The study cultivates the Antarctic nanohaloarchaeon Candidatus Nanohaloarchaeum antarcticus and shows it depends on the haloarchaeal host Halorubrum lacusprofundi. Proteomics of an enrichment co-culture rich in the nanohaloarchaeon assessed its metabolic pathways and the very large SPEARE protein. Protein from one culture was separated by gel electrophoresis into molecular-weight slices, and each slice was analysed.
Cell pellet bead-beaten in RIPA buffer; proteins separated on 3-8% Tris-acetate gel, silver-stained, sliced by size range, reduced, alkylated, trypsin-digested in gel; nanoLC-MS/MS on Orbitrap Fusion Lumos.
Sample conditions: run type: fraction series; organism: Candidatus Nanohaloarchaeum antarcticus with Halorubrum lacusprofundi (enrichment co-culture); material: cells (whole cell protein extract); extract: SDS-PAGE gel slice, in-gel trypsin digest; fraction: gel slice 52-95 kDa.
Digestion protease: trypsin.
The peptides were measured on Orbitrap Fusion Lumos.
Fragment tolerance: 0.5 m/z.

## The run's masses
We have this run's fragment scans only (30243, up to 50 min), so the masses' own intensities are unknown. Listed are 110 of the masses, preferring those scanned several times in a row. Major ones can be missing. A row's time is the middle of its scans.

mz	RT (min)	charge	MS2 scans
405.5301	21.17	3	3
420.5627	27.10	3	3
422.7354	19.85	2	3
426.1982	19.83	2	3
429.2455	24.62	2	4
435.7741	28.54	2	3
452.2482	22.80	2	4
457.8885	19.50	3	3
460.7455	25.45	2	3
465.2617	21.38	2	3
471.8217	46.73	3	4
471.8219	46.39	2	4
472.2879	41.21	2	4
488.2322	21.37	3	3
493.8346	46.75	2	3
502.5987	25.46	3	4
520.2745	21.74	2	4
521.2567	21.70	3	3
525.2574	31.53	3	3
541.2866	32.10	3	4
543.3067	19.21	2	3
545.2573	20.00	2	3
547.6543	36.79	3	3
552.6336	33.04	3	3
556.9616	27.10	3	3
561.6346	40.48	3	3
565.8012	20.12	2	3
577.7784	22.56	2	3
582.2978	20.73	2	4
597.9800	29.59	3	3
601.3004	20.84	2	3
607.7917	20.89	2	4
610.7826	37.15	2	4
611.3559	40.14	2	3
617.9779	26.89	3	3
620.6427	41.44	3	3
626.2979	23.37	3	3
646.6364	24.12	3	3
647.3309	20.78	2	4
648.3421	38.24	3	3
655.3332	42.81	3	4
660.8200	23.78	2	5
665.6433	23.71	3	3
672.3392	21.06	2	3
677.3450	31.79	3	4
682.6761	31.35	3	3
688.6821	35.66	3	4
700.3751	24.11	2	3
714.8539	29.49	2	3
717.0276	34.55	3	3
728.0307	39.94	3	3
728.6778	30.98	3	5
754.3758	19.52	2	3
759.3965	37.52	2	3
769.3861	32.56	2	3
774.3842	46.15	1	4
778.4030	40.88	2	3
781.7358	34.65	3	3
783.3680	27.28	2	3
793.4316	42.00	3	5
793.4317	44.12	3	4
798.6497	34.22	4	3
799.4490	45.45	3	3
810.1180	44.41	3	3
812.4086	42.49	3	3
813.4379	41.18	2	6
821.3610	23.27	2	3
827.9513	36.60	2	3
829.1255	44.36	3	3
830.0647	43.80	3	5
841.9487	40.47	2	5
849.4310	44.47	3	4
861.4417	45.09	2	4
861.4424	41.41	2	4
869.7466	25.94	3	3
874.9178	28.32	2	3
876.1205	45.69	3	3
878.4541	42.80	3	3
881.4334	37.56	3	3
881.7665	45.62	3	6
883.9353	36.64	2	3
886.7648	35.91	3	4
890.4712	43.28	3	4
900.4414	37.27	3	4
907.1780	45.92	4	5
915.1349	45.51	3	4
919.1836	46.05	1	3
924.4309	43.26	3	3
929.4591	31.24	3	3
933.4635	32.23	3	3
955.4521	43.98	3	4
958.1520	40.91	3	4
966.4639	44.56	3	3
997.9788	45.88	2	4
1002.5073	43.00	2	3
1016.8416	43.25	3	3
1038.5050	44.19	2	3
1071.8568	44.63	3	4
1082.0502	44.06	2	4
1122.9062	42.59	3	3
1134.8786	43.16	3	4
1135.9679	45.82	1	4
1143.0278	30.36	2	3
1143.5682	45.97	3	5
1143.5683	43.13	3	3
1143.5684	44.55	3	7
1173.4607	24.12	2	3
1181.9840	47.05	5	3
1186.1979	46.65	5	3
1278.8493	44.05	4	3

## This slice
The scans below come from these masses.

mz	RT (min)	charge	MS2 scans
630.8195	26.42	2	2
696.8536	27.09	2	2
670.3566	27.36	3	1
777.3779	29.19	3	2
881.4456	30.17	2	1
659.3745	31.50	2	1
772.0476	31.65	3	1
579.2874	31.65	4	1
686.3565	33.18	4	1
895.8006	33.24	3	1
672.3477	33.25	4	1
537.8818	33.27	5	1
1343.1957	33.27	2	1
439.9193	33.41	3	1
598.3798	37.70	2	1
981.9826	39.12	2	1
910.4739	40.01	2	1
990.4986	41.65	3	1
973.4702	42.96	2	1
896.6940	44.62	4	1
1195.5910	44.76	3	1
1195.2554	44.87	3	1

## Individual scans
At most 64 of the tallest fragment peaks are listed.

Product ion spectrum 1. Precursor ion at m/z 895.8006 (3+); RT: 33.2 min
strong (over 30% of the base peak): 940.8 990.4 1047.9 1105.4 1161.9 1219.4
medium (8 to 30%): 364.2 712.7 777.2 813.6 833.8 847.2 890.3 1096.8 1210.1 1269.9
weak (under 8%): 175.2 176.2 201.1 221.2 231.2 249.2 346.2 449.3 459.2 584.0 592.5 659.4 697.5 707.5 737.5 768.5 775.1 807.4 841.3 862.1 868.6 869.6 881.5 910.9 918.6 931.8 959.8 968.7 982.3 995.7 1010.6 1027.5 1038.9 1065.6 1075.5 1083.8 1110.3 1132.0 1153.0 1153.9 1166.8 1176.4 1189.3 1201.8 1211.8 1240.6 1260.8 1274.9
Possible sequences:
1. FTDIDDVTLIEKEREIAAINSHR (confidence 0.99)
Assigned peaks: y1 at 175.2, y6 at 697.5, y7 at 768.5, y8 at 881.5, y9 at 1010.6, y10 at 1166.8, y10^2+ at 584.0, y12^2+ at 712.7, y13^2+ at 777.2, y14^2+ at 833.8, y16^2+ at 940.8, y17^2+ at 990.4, y18^2+ at 1047.9, y19^2+ at 1105.4, y20^2+ at 1161.9, y21^2+ at 1219.4, y21^3+ at 813.6, y22^2+ at 1269.9, y22^3+ at 847.2, b2 at 249.2, b3 at 364.2, b6 at 707.5, b16^2+ at 959.8, y21-H2O^2+ at 1210.1, b2-H2O at 231.2, b3-H2O at 346.2, b4-H2O at 459.2, a2 at 221.2

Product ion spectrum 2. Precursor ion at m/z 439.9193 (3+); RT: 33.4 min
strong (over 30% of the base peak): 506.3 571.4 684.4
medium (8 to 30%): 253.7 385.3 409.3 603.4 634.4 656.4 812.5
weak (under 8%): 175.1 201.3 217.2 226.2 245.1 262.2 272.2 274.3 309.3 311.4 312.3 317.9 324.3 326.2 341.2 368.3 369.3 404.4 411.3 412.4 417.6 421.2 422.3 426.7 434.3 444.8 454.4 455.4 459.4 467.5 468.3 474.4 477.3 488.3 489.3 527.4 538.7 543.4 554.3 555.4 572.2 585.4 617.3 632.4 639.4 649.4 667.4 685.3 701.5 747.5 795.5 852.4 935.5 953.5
Possible sequences:
1. RLDWIKPFSR (confidence 0.99)
Assigned peaks: y1 at 175.1, y2 at 262.2, y3 at 409.3, y4 at 506.3, y4^2+ at 253.7, y5 at 634.4, y5^2+ at 317.9, y6 at 747.5, y7^2+ at 467.5, b3 at 385.3, b4 at 571.4, b5 at 684.4, b6 at 812.5, b7^2+ at 455.4, y4-H2O at 488.3, y4-NH3 at 489.3, b3-NH3 at 368.3, b4-NH3 at 554.3, a5 at 656.4, b4 13C at 572.2, b5 13C at 685.3

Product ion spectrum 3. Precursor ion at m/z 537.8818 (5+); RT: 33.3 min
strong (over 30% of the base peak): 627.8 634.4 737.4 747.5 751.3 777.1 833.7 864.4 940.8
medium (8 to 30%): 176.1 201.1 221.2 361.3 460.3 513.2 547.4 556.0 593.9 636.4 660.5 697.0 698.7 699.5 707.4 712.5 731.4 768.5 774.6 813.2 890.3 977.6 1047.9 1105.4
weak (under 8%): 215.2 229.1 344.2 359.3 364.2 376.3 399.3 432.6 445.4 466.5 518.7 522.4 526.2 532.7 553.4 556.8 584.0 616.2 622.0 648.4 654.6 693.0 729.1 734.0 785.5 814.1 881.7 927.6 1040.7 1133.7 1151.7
Same neutral mass as scan 1, in a different charge state and at about the same time. Shared peaks include that scan's y10^2+, y12^2+, y13^2+, y14^2+, y16^2+, y18^2+, y19^2+ and y21^3+.
Possible sequences:
1. FTDIDDVTLIEKEREIAAINSHR (confidence 0.99)
Assigned peaks: y3 at 399.3, y4 at 513.2, y7 at 768.5, y10^2+ at 584.0, y11^2+ at 648.4, y12^2+ at 712.5, y13^2+ at 777.1, y14^2+ at 833.7, y14^3+ at 556.0, y15^2+ at 890.3, y15^3+ at 593.9, y16^2+ at 940.8, y16^3+ at 627.8, y17^3+ at 660.5, y18^2+ at 1047.9, y18^3+ at 698.7, y19^2+ at 1105.4, y19^3+ at 737.4, y21^3+ at 813.2, b3 at 364.2, b6 at 707.4, b10 at 1133.7, y8-NH3 at 864.4, a2 at 221.2, b13-H2O^2+ or y7-NH3 at 751.3

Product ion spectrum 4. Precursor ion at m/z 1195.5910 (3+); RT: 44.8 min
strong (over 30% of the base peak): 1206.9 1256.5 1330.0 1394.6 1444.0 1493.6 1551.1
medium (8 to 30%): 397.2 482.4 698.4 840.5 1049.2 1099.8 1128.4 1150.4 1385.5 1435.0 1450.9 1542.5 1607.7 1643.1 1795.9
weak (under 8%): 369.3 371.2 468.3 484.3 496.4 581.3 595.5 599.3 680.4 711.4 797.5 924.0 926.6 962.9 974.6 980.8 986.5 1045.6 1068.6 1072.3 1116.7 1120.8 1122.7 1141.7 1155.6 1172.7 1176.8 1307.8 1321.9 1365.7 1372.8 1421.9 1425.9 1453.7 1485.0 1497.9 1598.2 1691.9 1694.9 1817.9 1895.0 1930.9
Possible sequences:
1. SDPALDVVEFVLTTHLYTENRDLDENDLPPR at M+1 (confidence 0.80)
2. SDPALDVVEFVLTTHLYTEN(deam)RDLDENDLPPR (confidence 0.20)
The extra dalton could be deamidation or an isotope peak.
Assigned peaks (first sequence): y3 at 369.3, y4 at 482.4, y6 at 711.4, y7 at 840.5, y9 at 1068.6, y12 at 1453.7, y15^2+ at 924.0, y16^2+ at 980.8, y17^2+ at 1049.2, y18^2+ at 1099.8, y19^2+ at 1150.4, y20^2+ at 1206.9, y21^2+ at 1256.5, y22^2+ at 1330.0, y23^2+ at 1394.6, y24^2+ at 1444.0, y25^2+ at 1493.6, y26^2+ at 1551.1, y27^2+ at 1607.7, y28^2+ at 1643.1, b4 at 371.2, b5 at 484.3, b6 at 599.3, b7 at 698.4, b8 at 797.5, b9 at 926.6, b11 at 1172.7, b24^2+ at 1372.8, y23-H2O^2+ at 1385.5, y24-H2O^2+ at 1435.0, b6-H2O at 581.3, b7-H2O at 680.4, a10 at 1045.6

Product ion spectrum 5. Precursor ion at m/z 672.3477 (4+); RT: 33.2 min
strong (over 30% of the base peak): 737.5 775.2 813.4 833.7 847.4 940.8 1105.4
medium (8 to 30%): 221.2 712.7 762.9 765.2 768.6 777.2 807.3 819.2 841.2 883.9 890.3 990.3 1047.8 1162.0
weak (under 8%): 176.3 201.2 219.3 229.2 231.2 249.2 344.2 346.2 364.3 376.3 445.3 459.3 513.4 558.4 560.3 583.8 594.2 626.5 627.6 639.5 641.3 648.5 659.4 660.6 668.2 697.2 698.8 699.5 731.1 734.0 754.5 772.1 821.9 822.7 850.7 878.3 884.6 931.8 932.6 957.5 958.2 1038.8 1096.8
Possible sequences: none found

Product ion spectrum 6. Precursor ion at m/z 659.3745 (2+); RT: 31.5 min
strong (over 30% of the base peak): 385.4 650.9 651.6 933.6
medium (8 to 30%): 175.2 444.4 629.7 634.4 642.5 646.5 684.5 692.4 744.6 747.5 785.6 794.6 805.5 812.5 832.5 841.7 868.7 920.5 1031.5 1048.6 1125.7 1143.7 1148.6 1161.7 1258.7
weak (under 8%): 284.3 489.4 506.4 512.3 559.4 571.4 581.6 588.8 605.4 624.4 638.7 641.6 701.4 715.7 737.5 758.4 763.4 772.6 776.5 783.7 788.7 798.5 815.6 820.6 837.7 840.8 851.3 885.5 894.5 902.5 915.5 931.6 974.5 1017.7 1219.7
Same neutral mass as scan 2, at another charge, but 2 min earlier. Shared peaks include scan 2's b3, b4, b5, b6, y1, y4, y5 and y6.
Possible sequences:
1. RLDWIKPFSR (confidence 0.99)
Assigned peaks: y1 at 175.2, y4 at 506.4, y5 at 634.4, y6 at 747.5, y7 at 933.6, y8 at 1048.6, y9 at 1161.7, b3 at 385.4, b4 at 571.4, b5 at 684.5, b6 at 812.5, b9 at 1143.7, y4-NH3 at 489.4, y7-H2O at 915.5, y8-NH3 at 1031.5, b6-H2O at 794.6, b9-H2O at 1125.7, precursor-H2O^2+ at 650.9

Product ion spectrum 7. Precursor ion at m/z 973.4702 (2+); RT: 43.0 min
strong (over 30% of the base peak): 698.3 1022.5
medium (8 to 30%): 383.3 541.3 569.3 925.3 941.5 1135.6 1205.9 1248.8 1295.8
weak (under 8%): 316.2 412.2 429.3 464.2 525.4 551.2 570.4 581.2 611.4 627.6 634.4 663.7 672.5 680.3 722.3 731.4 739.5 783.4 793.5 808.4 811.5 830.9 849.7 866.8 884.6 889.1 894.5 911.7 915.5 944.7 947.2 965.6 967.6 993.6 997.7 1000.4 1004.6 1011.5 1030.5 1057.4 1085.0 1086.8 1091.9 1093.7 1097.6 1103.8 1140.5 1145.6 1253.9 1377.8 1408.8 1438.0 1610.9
Possible sequences:
1. (pyro)-QGVDWELLPGEGAFYGPK (confidence 0.99)
Assigned peaks: y4 at 464.2, y5 at 611.4, y7 at 739.5, y9 at 925.3, y10 at 1022.5, y11 at 1135.6, y12 at 1248.8, y13 at 1377.8, b4 at 383.3, b5 at 569.3, b6 at 698.3, b7 at 811.5, b5-H2O at 551.2, b6-H2O at 680.3, b7-H2O at 793.5, a5 at 541.3, a7 at 783.4, a9 at 993.6, b5 13C at 570.4

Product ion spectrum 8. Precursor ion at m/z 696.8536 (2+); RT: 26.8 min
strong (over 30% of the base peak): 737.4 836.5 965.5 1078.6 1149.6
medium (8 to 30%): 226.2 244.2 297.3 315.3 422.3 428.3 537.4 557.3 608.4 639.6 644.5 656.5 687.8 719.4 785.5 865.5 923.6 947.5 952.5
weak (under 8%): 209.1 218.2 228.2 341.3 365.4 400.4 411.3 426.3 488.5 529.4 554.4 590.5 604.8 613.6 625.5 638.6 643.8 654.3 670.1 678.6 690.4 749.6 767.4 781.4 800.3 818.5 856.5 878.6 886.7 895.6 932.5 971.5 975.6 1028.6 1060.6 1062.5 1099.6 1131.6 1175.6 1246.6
Possible sequences:
1. DKAIEVEAN(deam)GFAK (confidence 0.99)
Assigned peaks: y2 at 218.2, y3 at 365.4, y4 at 422.3, y5 at 537.4, y6 at 608.4, y7 at 737.4, y8 at 836.5, y9 at 965.5, y10 at 1078.6, y11 at 1149.6, y12^2+ at 639.6, b2 at 244.2, b3 at 315.3, b4 at 428.3, b5 at 557.3, b6 at 656.5, b7 at 785.5, b8 at 856.5, b9 at 971.5, b10 at 1028.6, b11 at 1175.6, b12 at 1246.6, y7-H2O at 719.4, y8-H2O at 818.5, y9-H2O at 947.5, y10-H2O at 1060.6, y11-H2O at 1131.6, b2-H2O at 226.2, b3-H2O at 297.3, b4-NH3 at 411.3, b7-H2O at 767.4, a4 at 400.4, a5 at 529.4, precursor-H2O^2+ at 687.8

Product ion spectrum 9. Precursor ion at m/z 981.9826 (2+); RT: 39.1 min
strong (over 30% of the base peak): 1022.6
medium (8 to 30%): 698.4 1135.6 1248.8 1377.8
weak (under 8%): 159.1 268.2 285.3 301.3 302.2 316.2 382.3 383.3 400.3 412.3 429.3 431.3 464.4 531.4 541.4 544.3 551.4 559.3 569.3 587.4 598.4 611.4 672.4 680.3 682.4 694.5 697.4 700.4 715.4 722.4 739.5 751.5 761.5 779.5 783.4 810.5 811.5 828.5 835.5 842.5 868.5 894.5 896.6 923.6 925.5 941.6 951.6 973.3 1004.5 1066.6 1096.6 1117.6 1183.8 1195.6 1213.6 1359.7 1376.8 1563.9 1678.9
Against scan 7, this peptide measures about 17.02 Da heavier. Recurring here: that scan's y4, y5, y7, y9, y10, y11, y12 and y13. Shifted by that mass: scan 7's b4 to 400.3, b6 to 715.4, b7 to 828.5.
Possible sequences:
1. QGVDWELLPGEGAFYGPK (confidence 0.99)
Assigned peaks: y3 at 301.3, y4 at 464.4, y5 at 611.4, y6 at 682.4, y7 at 739.5, y8 at 868.5, y9 at 925.5, y10 at 1022.6, y11 at 1135.6, y12 at 1248.8, y13 at 1377.8, y14 at 1563.9, y15 at 1678.9, b3 at 285.3, b4 at 400.3, b6 at 715.4, b7 at 828.5, b8 at 941.6, y7-NH3 at 722.4, y10-H2O at 1004.5, y11-H2O at 1117.6, y13-H2O at 1359.7, b3-NH3 at 268.2, b4-H2O at 382.3, b4-NH3 at 383.3, b5-NH3 at 569.3, b6-H2O at 697.4, b6-NH3 at 698.4, b7-H2O at 810.5, b8-H2O at 923.6, precursor-H2O^2+ at 973.3, Imm-W at 159.1

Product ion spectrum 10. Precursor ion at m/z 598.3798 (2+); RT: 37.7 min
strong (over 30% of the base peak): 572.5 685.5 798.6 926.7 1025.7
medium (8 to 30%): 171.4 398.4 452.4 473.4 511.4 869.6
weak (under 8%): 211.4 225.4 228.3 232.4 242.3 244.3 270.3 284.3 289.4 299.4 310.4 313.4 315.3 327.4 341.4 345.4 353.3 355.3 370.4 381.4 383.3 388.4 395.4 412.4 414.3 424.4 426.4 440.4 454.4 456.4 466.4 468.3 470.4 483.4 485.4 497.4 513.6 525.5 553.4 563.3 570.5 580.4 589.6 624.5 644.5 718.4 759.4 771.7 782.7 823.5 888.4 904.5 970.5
Possible sequences:
1. AVVGALLVQLGR (confidence 0.99)
Assigned peaks: y3 at 345.4, y4 at 473.4, y5 at 572.5, y6 at 685.5, y7 at 798.6, y8 at 869.6, y9 at 926.7, y10 at 1025.7, b2 at 171.4, b3 at 270.3, b5 at 398.4, b6 at 511.4, b7 at 624.5, y4-NH3 at 456.4, a3 at 242.3, a4 at 299.4, a5 at 370.4, a6 at 483.4

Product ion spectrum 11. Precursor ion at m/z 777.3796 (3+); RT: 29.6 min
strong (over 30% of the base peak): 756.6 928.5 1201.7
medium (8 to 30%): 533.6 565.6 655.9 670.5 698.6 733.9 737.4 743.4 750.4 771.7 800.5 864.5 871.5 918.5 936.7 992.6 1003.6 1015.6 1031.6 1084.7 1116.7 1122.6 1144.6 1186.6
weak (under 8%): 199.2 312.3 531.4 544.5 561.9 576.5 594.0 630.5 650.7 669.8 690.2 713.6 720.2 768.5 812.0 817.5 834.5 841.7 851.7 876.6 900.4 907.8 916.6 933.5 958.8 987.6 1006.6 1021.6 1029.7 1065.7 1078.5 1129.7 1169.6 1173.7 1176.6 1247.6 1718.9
Possible sequences:
1. VGEMERDTIIGHGASM(ox)VLNER (confidence 0.99)
Assigned peaks: y4 at 531.4, y5 at 630.5, y7 at 864.5, y9 at 992.6, y10 at 1129.7, y10^2+ at 565.6, y11 at 1186.6, y11^2+ at 594.0, b7 at 817.5, b8 at 918.5, b9 at 1031.6, b10 at 1144.6, b11 at 1201.7, b12^2+ at 669.8, b13^2+ at 698.6, b14^2+ at 733.9, y11-NH3 at 1169.6, b15-H2O^2+ at 768.5, a9 at 1003.6, precursor-H2O^3+ at 771.7

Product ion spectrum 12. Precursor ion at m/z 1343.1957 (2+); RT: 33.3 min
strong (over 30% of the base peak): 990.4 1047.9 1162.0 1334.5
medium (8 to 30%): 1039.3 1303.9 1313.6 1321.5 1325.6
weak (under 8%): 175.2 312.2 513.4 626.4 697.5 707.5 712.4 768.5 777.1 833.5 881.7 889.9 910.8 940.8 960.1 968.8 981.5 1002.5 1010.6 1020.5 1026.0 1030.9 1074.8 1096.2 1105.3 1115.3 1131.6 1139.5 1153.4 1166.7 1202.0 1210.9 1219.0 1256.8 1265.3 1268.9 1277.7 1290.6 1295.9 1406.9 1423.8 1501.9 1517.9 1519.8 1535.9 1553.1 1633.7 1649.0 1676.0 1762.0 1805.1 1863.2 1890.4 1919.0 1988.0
Same neutral mass as scan 1, in a different charge state and at about the same time. Recurring here: scan 1's y9, y10, y12^2+, y16^2+, y17^2+, y18^2+, y19^2+ and y20^2+.
Possible sequences:
1. FTDIDDVTLIEKEREIAAINSHR (confidence 0.99)
Assigned peaks: y1 at 175.2, y4 at 513.4, y5 at 626.4, y6 at 697.5, y7 at 768.5, y8 at 881.7, y9 at 1010.6, y10 at 1166.7, y11 at 1295.9, y12 at 1423.8, y12^2+ at 712.4, y16^2+ at 940.8, y17^2+ at 990.4, y18^2+ at 1047.9, y19^2+ at 1105.3, y20^2+ at 1162.0, b9 at 1020.5, b13 at 1519.8, b14 at 1676.0, b15 at 1805.1, y11-H2O at 1277.7, y12-NH3 at 1406.9, y13-NH3 at 1535.9, y14-NH3 at 1649.0, y16-NH3 at 1863.2, b9-H2O at 1002.5, precursor-H2O^2+ at 1334.5

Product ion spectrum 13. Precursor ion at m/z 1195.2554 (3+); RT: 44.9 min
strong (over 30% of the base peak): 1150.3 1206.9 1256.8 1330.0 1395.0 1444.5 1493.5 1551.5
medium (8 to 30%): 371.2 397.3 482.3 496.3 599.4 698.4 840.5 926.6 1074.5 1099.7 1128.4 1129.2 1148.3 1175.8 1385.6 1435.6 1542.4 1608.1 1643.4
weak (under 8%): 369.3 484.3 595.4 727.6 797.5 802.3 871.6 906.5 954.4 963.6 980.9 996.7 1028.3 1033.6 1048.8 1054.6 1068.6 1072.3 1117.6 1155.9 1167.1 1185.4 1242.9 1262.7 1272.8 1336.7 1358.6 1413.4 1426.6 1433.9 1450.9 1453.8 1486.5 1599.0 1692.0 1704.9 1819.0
Possible sequences:
1. SDPALDVVEFVLTTHLYTENRDLDENDLPPR (confidence 0.99)
Assigned peaks: y3 at 369.3, y4 at 482.3, y7 at 840.5, y9 at 1068.6, y12 at 1453.8, y18^2+ at 1099.7, y19^2+ at 1150.3, y20^2+ at 1206.9, y22^2+ at 1330.0, y25^2+ at 1493.5, y29^3+ at 1128.4, b4 at 371.2, b5 at 484.3, b6 at 599.4, b7 at 698.4, b8 at 797.5, b9 at 926.6, y12-H2O at 1435.6, y23-H2O^2+ or y23-NH3^2+ at 1385.6

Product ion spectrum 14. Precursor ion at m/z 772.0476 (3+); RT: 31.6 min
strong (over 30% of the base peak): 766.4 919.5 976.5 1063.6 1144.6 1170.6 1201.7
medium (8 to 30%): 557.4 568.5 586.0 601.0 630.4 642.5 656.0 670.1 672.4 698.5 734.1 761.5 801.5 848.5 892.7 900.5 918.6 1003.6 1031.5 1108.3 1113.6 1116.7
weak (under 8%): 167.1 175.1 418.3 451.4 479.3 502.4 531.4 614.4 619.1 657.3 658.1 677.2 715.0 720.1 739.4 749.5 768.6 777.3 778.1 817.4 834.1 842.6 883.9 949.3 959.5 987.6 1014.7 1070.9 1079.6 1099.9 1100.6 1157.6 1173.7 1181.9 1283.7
Relative to scan 11, this peptide measures about 16.00 Da lighter. The peaks in common include that scan's b9, b10, b11, b12^2+, b13^2+, b14^2+, y4 and y5. Moved by the same mass, divided by the ion's charge: that scan's y7 to 848.5, y9 to 976.5, y10 to 1113.6, y10^2+ to 557.4, y11 to 1170.6.
Possible sequences:
1. VGEMERDTIIGHGASMVLNER (confidence 0.99)
Assigned peaks: y1 at 175.1, y3 at 418.3, y4 at 531.4, y5 at 630.4, y6 at 761.5, y7 at 848.5, y8 at 919.5, y9 at 976.5, y10 at 1113.6, y10^2+ at 557.4, y11 at 1170.6, y11^2+ at 586.0, y12 at 1283.7, y12^2+ at 642.5, y14^2+ at 749.5, y19^2+ at 1079.6, y20^2+ at 1108.3, b7 at 817.4, b8 at 918.6, b9 at 1031.5, b10 at 1144.6, b11 at 1201.7, b12^2+ at 670.1, b13^2+ at 698.5, b14^2+ at 734.1, b15^2+ at 777.3, b17^2+ at 892.7, y9-NH3 at 959.5, b8-H2O at 900.5, b15-H2O^2+ at 768.6, b16-H2O^2+ at 834.1, a9 at 1003.6, a10 at 1116.7, precursor-H2O^3+ at 766.4

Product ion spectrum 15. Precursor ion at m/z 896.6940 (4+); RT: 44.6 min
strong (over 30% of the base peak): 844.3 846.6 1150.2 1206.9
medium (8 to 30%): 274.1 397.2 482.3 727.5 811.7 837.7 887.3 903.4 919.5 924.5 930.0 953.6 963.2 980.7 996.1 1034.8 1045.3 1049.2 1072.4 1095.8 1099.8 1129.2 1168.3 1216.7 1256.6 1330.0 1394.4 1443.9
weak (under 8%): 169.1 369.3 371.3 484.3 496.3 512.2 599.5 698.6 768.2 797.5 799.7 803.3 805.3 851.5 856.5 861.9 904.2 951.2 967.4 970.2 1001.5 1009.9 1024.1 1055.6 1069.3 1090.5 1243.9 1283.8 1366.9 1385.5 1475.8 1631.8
Same neutral mass as scan 13, in a different charge state and at about the same time. Shared peaks include that scan's b7, b8, y3, y4, y18^2+, y19^2+, y20^2+ and y22^2+.
Possible sequences:
1. SDPALDVVEFVLTTHLYTENRDLDENDLPPR (confidence 0.99)
Assigned peaks: y3 at 369.3, y4 at 482.3, y16^2+ at 980.7, y17^2+ at 1049.2, y18^2+ at 1099.8, y19^2+ at 1150.2, y20^2+ at 1206.9, y21^2+ at 1256.6, y22^2+ at 1330.0, y23^2+ at 1394.4, y23^3+ at 930.0, y24^2+ at 1443.9, y24^3+ at 963.2, y25^3+ at 996.1, y28^3+ at 1095.8, b4 at 371.3, b5 at 484.3, b6 at 599.5, b7 at 698.6, b8 at 797.5, b17^2+ at 951.2, b18^2+ at 1001.5, y18-H2O^2+ at 1090.5, b10-H2O at 1055.6, y12^2+ or y18-H2O^3+ at 727.5

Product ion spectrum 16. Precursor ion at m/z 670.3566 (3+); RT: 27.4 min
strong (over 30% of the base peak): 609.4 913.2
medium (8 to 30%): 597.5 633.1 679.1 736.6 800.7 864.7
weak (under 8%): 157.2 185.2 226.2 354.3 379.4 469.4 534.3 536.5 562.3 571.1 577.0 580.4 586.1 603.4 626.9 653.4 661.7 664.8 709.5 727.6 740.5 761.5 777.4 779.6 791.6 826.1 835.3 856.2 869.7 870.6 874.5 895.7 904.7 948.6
Possible sequences:
1. LAPQKDWVANEPDRLTR (confidence 0.99)
Assigned peaks: y6^2+ at 379.4, y9^2+ at 536.5, y10^2+ at 586.1, y11^2+ at 679.1, y12^2+ at 736.6, y13^2+ at 800.7, y14^2+ at 864.7, y15^2+ at 913.2, y15^3+ at 609.4, y16^2+ at 948.6, y16^3+ at 633.1, y13-H2O^2+ at 791.6

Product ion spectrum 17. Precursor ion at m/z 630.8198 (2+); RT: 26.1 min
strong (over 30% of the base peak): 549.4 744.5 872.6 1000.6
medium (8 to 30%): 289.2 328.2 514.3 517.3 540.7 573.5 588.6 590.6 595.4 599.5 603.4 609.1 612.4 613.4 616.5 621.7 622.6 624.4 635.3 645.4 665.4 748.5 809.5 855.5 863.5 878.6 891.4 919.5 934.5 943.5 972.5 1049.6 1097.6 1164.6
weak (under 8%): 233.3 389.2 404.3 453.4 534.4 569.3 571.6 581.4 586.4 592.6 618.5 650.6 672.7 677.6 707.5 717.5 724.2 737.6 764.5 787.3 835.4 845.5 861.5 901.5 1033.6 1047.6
Possible sequences:
1. YPGAQVQIDNR (confidence 0.99)
Assigned peaks: y2 at 289.2, y3 at 404.3, y5 at 645.4, y6 at 744.5, y7 at 872.6, y8 at 943.5, y9 at 1000.6, y10 at 1097.6, y10^2+ at 549.4, b4 at 389.2, b6 at 616.5, b9 at 972.5, y7-NH3 at 855.5, a2 at 233.3, y4 or b5 at 517.3, precursor-H2O^2+ at 621.7

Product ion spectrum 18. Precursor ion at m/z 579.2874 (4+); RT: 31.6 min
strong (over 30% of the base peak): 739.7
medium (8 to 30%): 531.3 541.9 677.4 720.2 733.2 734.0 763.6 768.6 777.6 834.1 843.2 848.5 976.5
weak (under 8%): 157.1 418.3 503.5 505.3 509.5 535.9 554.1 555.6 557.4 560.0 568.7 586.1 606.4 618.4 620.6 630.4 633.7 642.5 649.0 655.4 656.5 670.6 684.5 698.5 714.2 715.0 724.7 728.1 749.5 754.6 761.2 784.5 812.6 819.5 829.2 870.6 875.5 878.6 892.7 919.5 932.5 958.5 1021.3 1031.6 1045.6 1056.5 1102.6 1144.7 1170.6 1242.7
Same neutral mass as scan 14, at another charge and at about the same time. The peaks in common include that scan's y5, y7, y8, y9, y10^2+, y11, y11^2+ and y12^2+.
Possible sequences:
1. VGEMERDTIIGHGASMVLNER (confidence 0.99)
Assigned peaks: y3 at 418.3, y4 at 531.3, y5 at 630.4, y7 at 848.5, y8 at 919.5, y9 at 976.5, y10^2+ at 557.4, y11 at 1170.6, y11^2+ at 586.1, y12^2+ at 642.5, y18^3+ at 677.4, y19^3+ at 720.2, b9 at 1031.6, b13^2+ at 698.5, b14^2+ at 734.0, b15^2+ at 777.6, b16^2+ at 843.2, b17^2+ at 892.7, b15-H2O^2+ at 768.6, b16-H2O^2+ at 834.1

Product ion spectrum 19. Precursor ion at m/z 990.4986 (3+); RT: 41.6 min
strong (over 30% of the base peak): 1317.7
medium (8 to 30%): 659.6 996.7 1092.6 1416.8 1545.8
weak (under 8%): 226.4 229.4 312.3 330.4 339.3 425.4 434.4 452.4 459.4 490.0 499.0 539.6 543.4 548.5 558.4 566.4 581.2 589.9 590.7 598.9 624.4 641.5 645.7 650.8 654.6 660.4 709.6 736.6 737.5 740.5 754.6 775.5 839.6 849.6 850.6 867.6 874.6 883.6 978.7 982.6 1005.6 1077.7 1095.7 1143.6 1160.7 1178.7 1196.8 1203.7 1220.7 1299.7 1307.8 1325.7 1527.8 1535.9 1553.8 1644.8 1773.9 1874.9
Possible sequences:
1. QQVIDGLLEVTEVEVPQSMVDQEIDR (confidence 0.99)
Assigned peaks: y6 at 775.5, y7 at 874.6, y8 at 1005.6, y9 at 1092.6, y10 at 1220.7, y11 at 1317.7, y11^2+ at 659.6, y12 at 1416.8, y13 at 1545.8, y14 at 1644.8, y15 at 1773.9, y16 at 1874.9, b6 at 641.5, b7 at 754.6, b8 at 867.6, b9 at 996.7, b10 at 1095.7, b11 at 1196.8, b12 at 1325.7, b14 at 1553.8, y10-NH3 at 1203.7, y11-H2O at 1299.7, y13-H2O at 1527.8, b3-NH3 at 339.3, b6-NH3 at 624.4, b7-NH3 at 737.5, b8-H2O at 849.6, b10-H2O at 1077.7, b11-H2O at 1178.7, a8 at 839.6

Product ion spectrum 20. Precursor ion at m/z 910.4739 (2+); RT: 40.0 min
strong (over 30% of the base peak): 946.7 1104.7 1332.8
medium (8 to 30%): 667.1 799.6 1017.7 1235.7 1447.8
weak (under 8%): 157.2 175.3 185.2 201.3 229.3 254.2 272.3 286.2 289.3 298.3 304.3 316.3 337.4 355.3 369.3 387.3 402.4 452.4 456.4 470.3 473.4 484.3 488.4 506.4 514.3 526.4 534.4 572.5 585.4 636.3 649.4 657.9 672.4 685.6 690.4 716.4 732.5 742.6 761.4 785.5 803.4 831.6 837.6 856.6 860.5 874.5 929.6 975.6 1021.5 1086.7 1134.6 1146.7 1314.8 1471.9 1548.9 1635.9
Possible sequences:
1. ALSTDPMSAFGGIVALNR (confidence 0.99)
Assigned peaks: y2 at 289.3, y3 at 402.4, y4 at 473.4, y5 at 572.5, y6 at 685.6, y7 at 742.6, y8 at 799.6, y9 at 946.7, y10 at 1017.7, y11 at 1104.7, y12 at 1235.7, y13 at 1332.8, y13^2+ at 667.1, y14 at 1447.8, y15 at 1548.9, y16 at 1635.9, b2 at 185.2, b5 at 488.4, b9 at 874.5, y11-H2O at 1086.7, y13-H2O at 1314.8, y13-H2O^2+ at 657.9, b5-H2O at 470.3, b9-H2O at 856.6

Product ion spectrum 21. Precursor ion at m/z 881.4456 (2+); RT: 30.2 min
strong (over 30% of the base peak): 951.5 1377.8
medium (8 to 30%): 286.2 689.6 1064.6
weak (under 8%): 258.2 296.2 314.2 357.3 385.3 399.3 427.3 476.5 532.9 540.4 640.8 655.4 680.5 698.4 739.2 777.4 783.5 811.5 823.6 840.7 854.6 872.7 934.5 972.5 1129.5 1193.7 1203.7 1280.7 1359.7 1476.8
Possible sequences:
1. GDIVPSEIPAKDAYMR (confidence 0.99)
Assigned peaks: y4 at 540.4, y5 at 655.4, y7 at 854.6, y8 at 951.5, y8^2+ at 476.5, y9 at 1064.6, y10 at 1193.7, y11 at 1280.7, y12 at 1377.8, y12^2+ at 689.6, y13 at 1476.8, y13^2+ at 739.2, b3 at 286.2, b4 at 385.3, b7 at 698.4, b8 at 811.5, y12-H2O at 1359.7, b7-H2O at 680.5

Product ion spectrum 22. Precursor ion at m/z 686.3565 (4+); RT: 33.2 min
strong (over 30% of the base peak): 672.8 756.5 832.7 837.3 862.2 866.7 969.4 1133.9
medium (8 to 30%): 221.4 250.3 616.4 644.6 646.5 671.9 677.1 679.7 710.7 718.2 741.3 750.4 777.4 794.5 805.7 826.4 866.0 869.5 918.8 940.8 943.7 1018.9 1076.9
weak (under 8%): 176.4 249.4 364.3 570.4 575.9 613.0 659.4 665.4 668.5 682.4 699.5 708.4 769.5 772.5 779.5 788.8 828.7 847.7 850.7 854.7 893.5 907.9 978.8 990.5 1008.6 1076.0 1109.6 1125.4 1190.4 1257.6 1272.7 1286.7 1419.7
Compared with scan 1, this peptide measures about 57.02 Da heavier. Shared peaks include scan 1's b3. Moved by the same mass, divided by the ion's charge: scan 1's y12^2+ to 741.3, y13^2+ to 805.7, y14^2+ to 862.2, y16^2+ to 969.4, y17^2+ to 1018.9.
Possible sequences:
1. FTDIDDVTLIEKEREIAAINSH(cam)R (confidence 0.50)
2. FTDIDDVTLIEKERE(cam)IAAINSHR (confidence 0.05)
3. FTDIDDVTLIEKE(cam)REIAAINSHR (confidence 0.05)
Localization is not certain.
Assigned peaks (first sequence): y4 at 570.4, y11^2+ at 677.1, y12^2+ at 741.3, y13^2+ at 805.7, y14^2+ at 862.2, y15^2+ at 918.8, y16^2+ at 969.4, y16^3+ at 646.5, y17^2+ at 1018.9, y17^3+ at 679.7, y18^2+ at 1076.0, y19^2+ at 1133.9, y19^3+ at 756.5, y20^2+ at 1190.4, y22^3+ at 866.0, b3 at 364.3, y5-H2O at 665.4, y21-H2O^3+ or y21-NH3^3+ at 826.4

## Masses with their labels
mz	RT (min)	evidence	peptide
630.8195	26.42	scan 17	YPGAQVQIDNR
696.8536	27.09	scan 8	DKAIEVEAN(deam)GFAK
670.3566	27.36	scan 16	LAPQKDWVANEPDRLTR
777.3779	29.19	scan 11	VGEMERDTIIGHGASM(ox)VLNER
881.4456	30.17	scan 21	GDIVPSEIPAKDAYMR
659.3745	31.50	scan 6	RLDWIKPFSR
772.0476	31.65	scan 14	VGEMERDTIIGHGASMVLNER
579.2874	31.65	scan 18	VGEMERDTIIGHGASMVLNER
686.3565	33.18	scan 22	FTDIDDVTLIEKEREIAAINSH(cam)R (uncertain)
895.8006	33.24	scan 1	FTDIDDVTLIEKEREIAAINSHR
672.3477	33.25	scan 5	not assigned
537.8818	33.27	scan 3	FTDIDDVTLIEKEREIAAINSHR
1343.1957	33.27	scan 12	FTDIDDVTLIEKEREIAAINSHR
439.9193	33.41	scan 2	RLDWIKPFSR
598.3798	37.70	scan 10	AVVGALLVQLGR
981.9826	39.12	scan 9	QGVDWELLPGEGAFYGPK
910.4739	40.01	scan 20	ALSTDPMSAFGGIVALNR
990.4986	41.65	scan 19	QQVIDGLLEVTEVEVPQSMVDQEIDR
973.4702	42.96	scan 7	(pyro)-QGVDWELLPGEGAFYGPK
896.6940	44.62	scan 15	SDPALDVVEFVLTTHLYTENRDLDENDLPPR
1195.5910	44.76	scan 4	SDPALDVVEFVLTTHLYTENRDLDENDLPPR at M+1 (uncertain)
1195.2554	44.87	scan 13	SDPALDVVEFVLTTHLYTENRDLDENDLPPR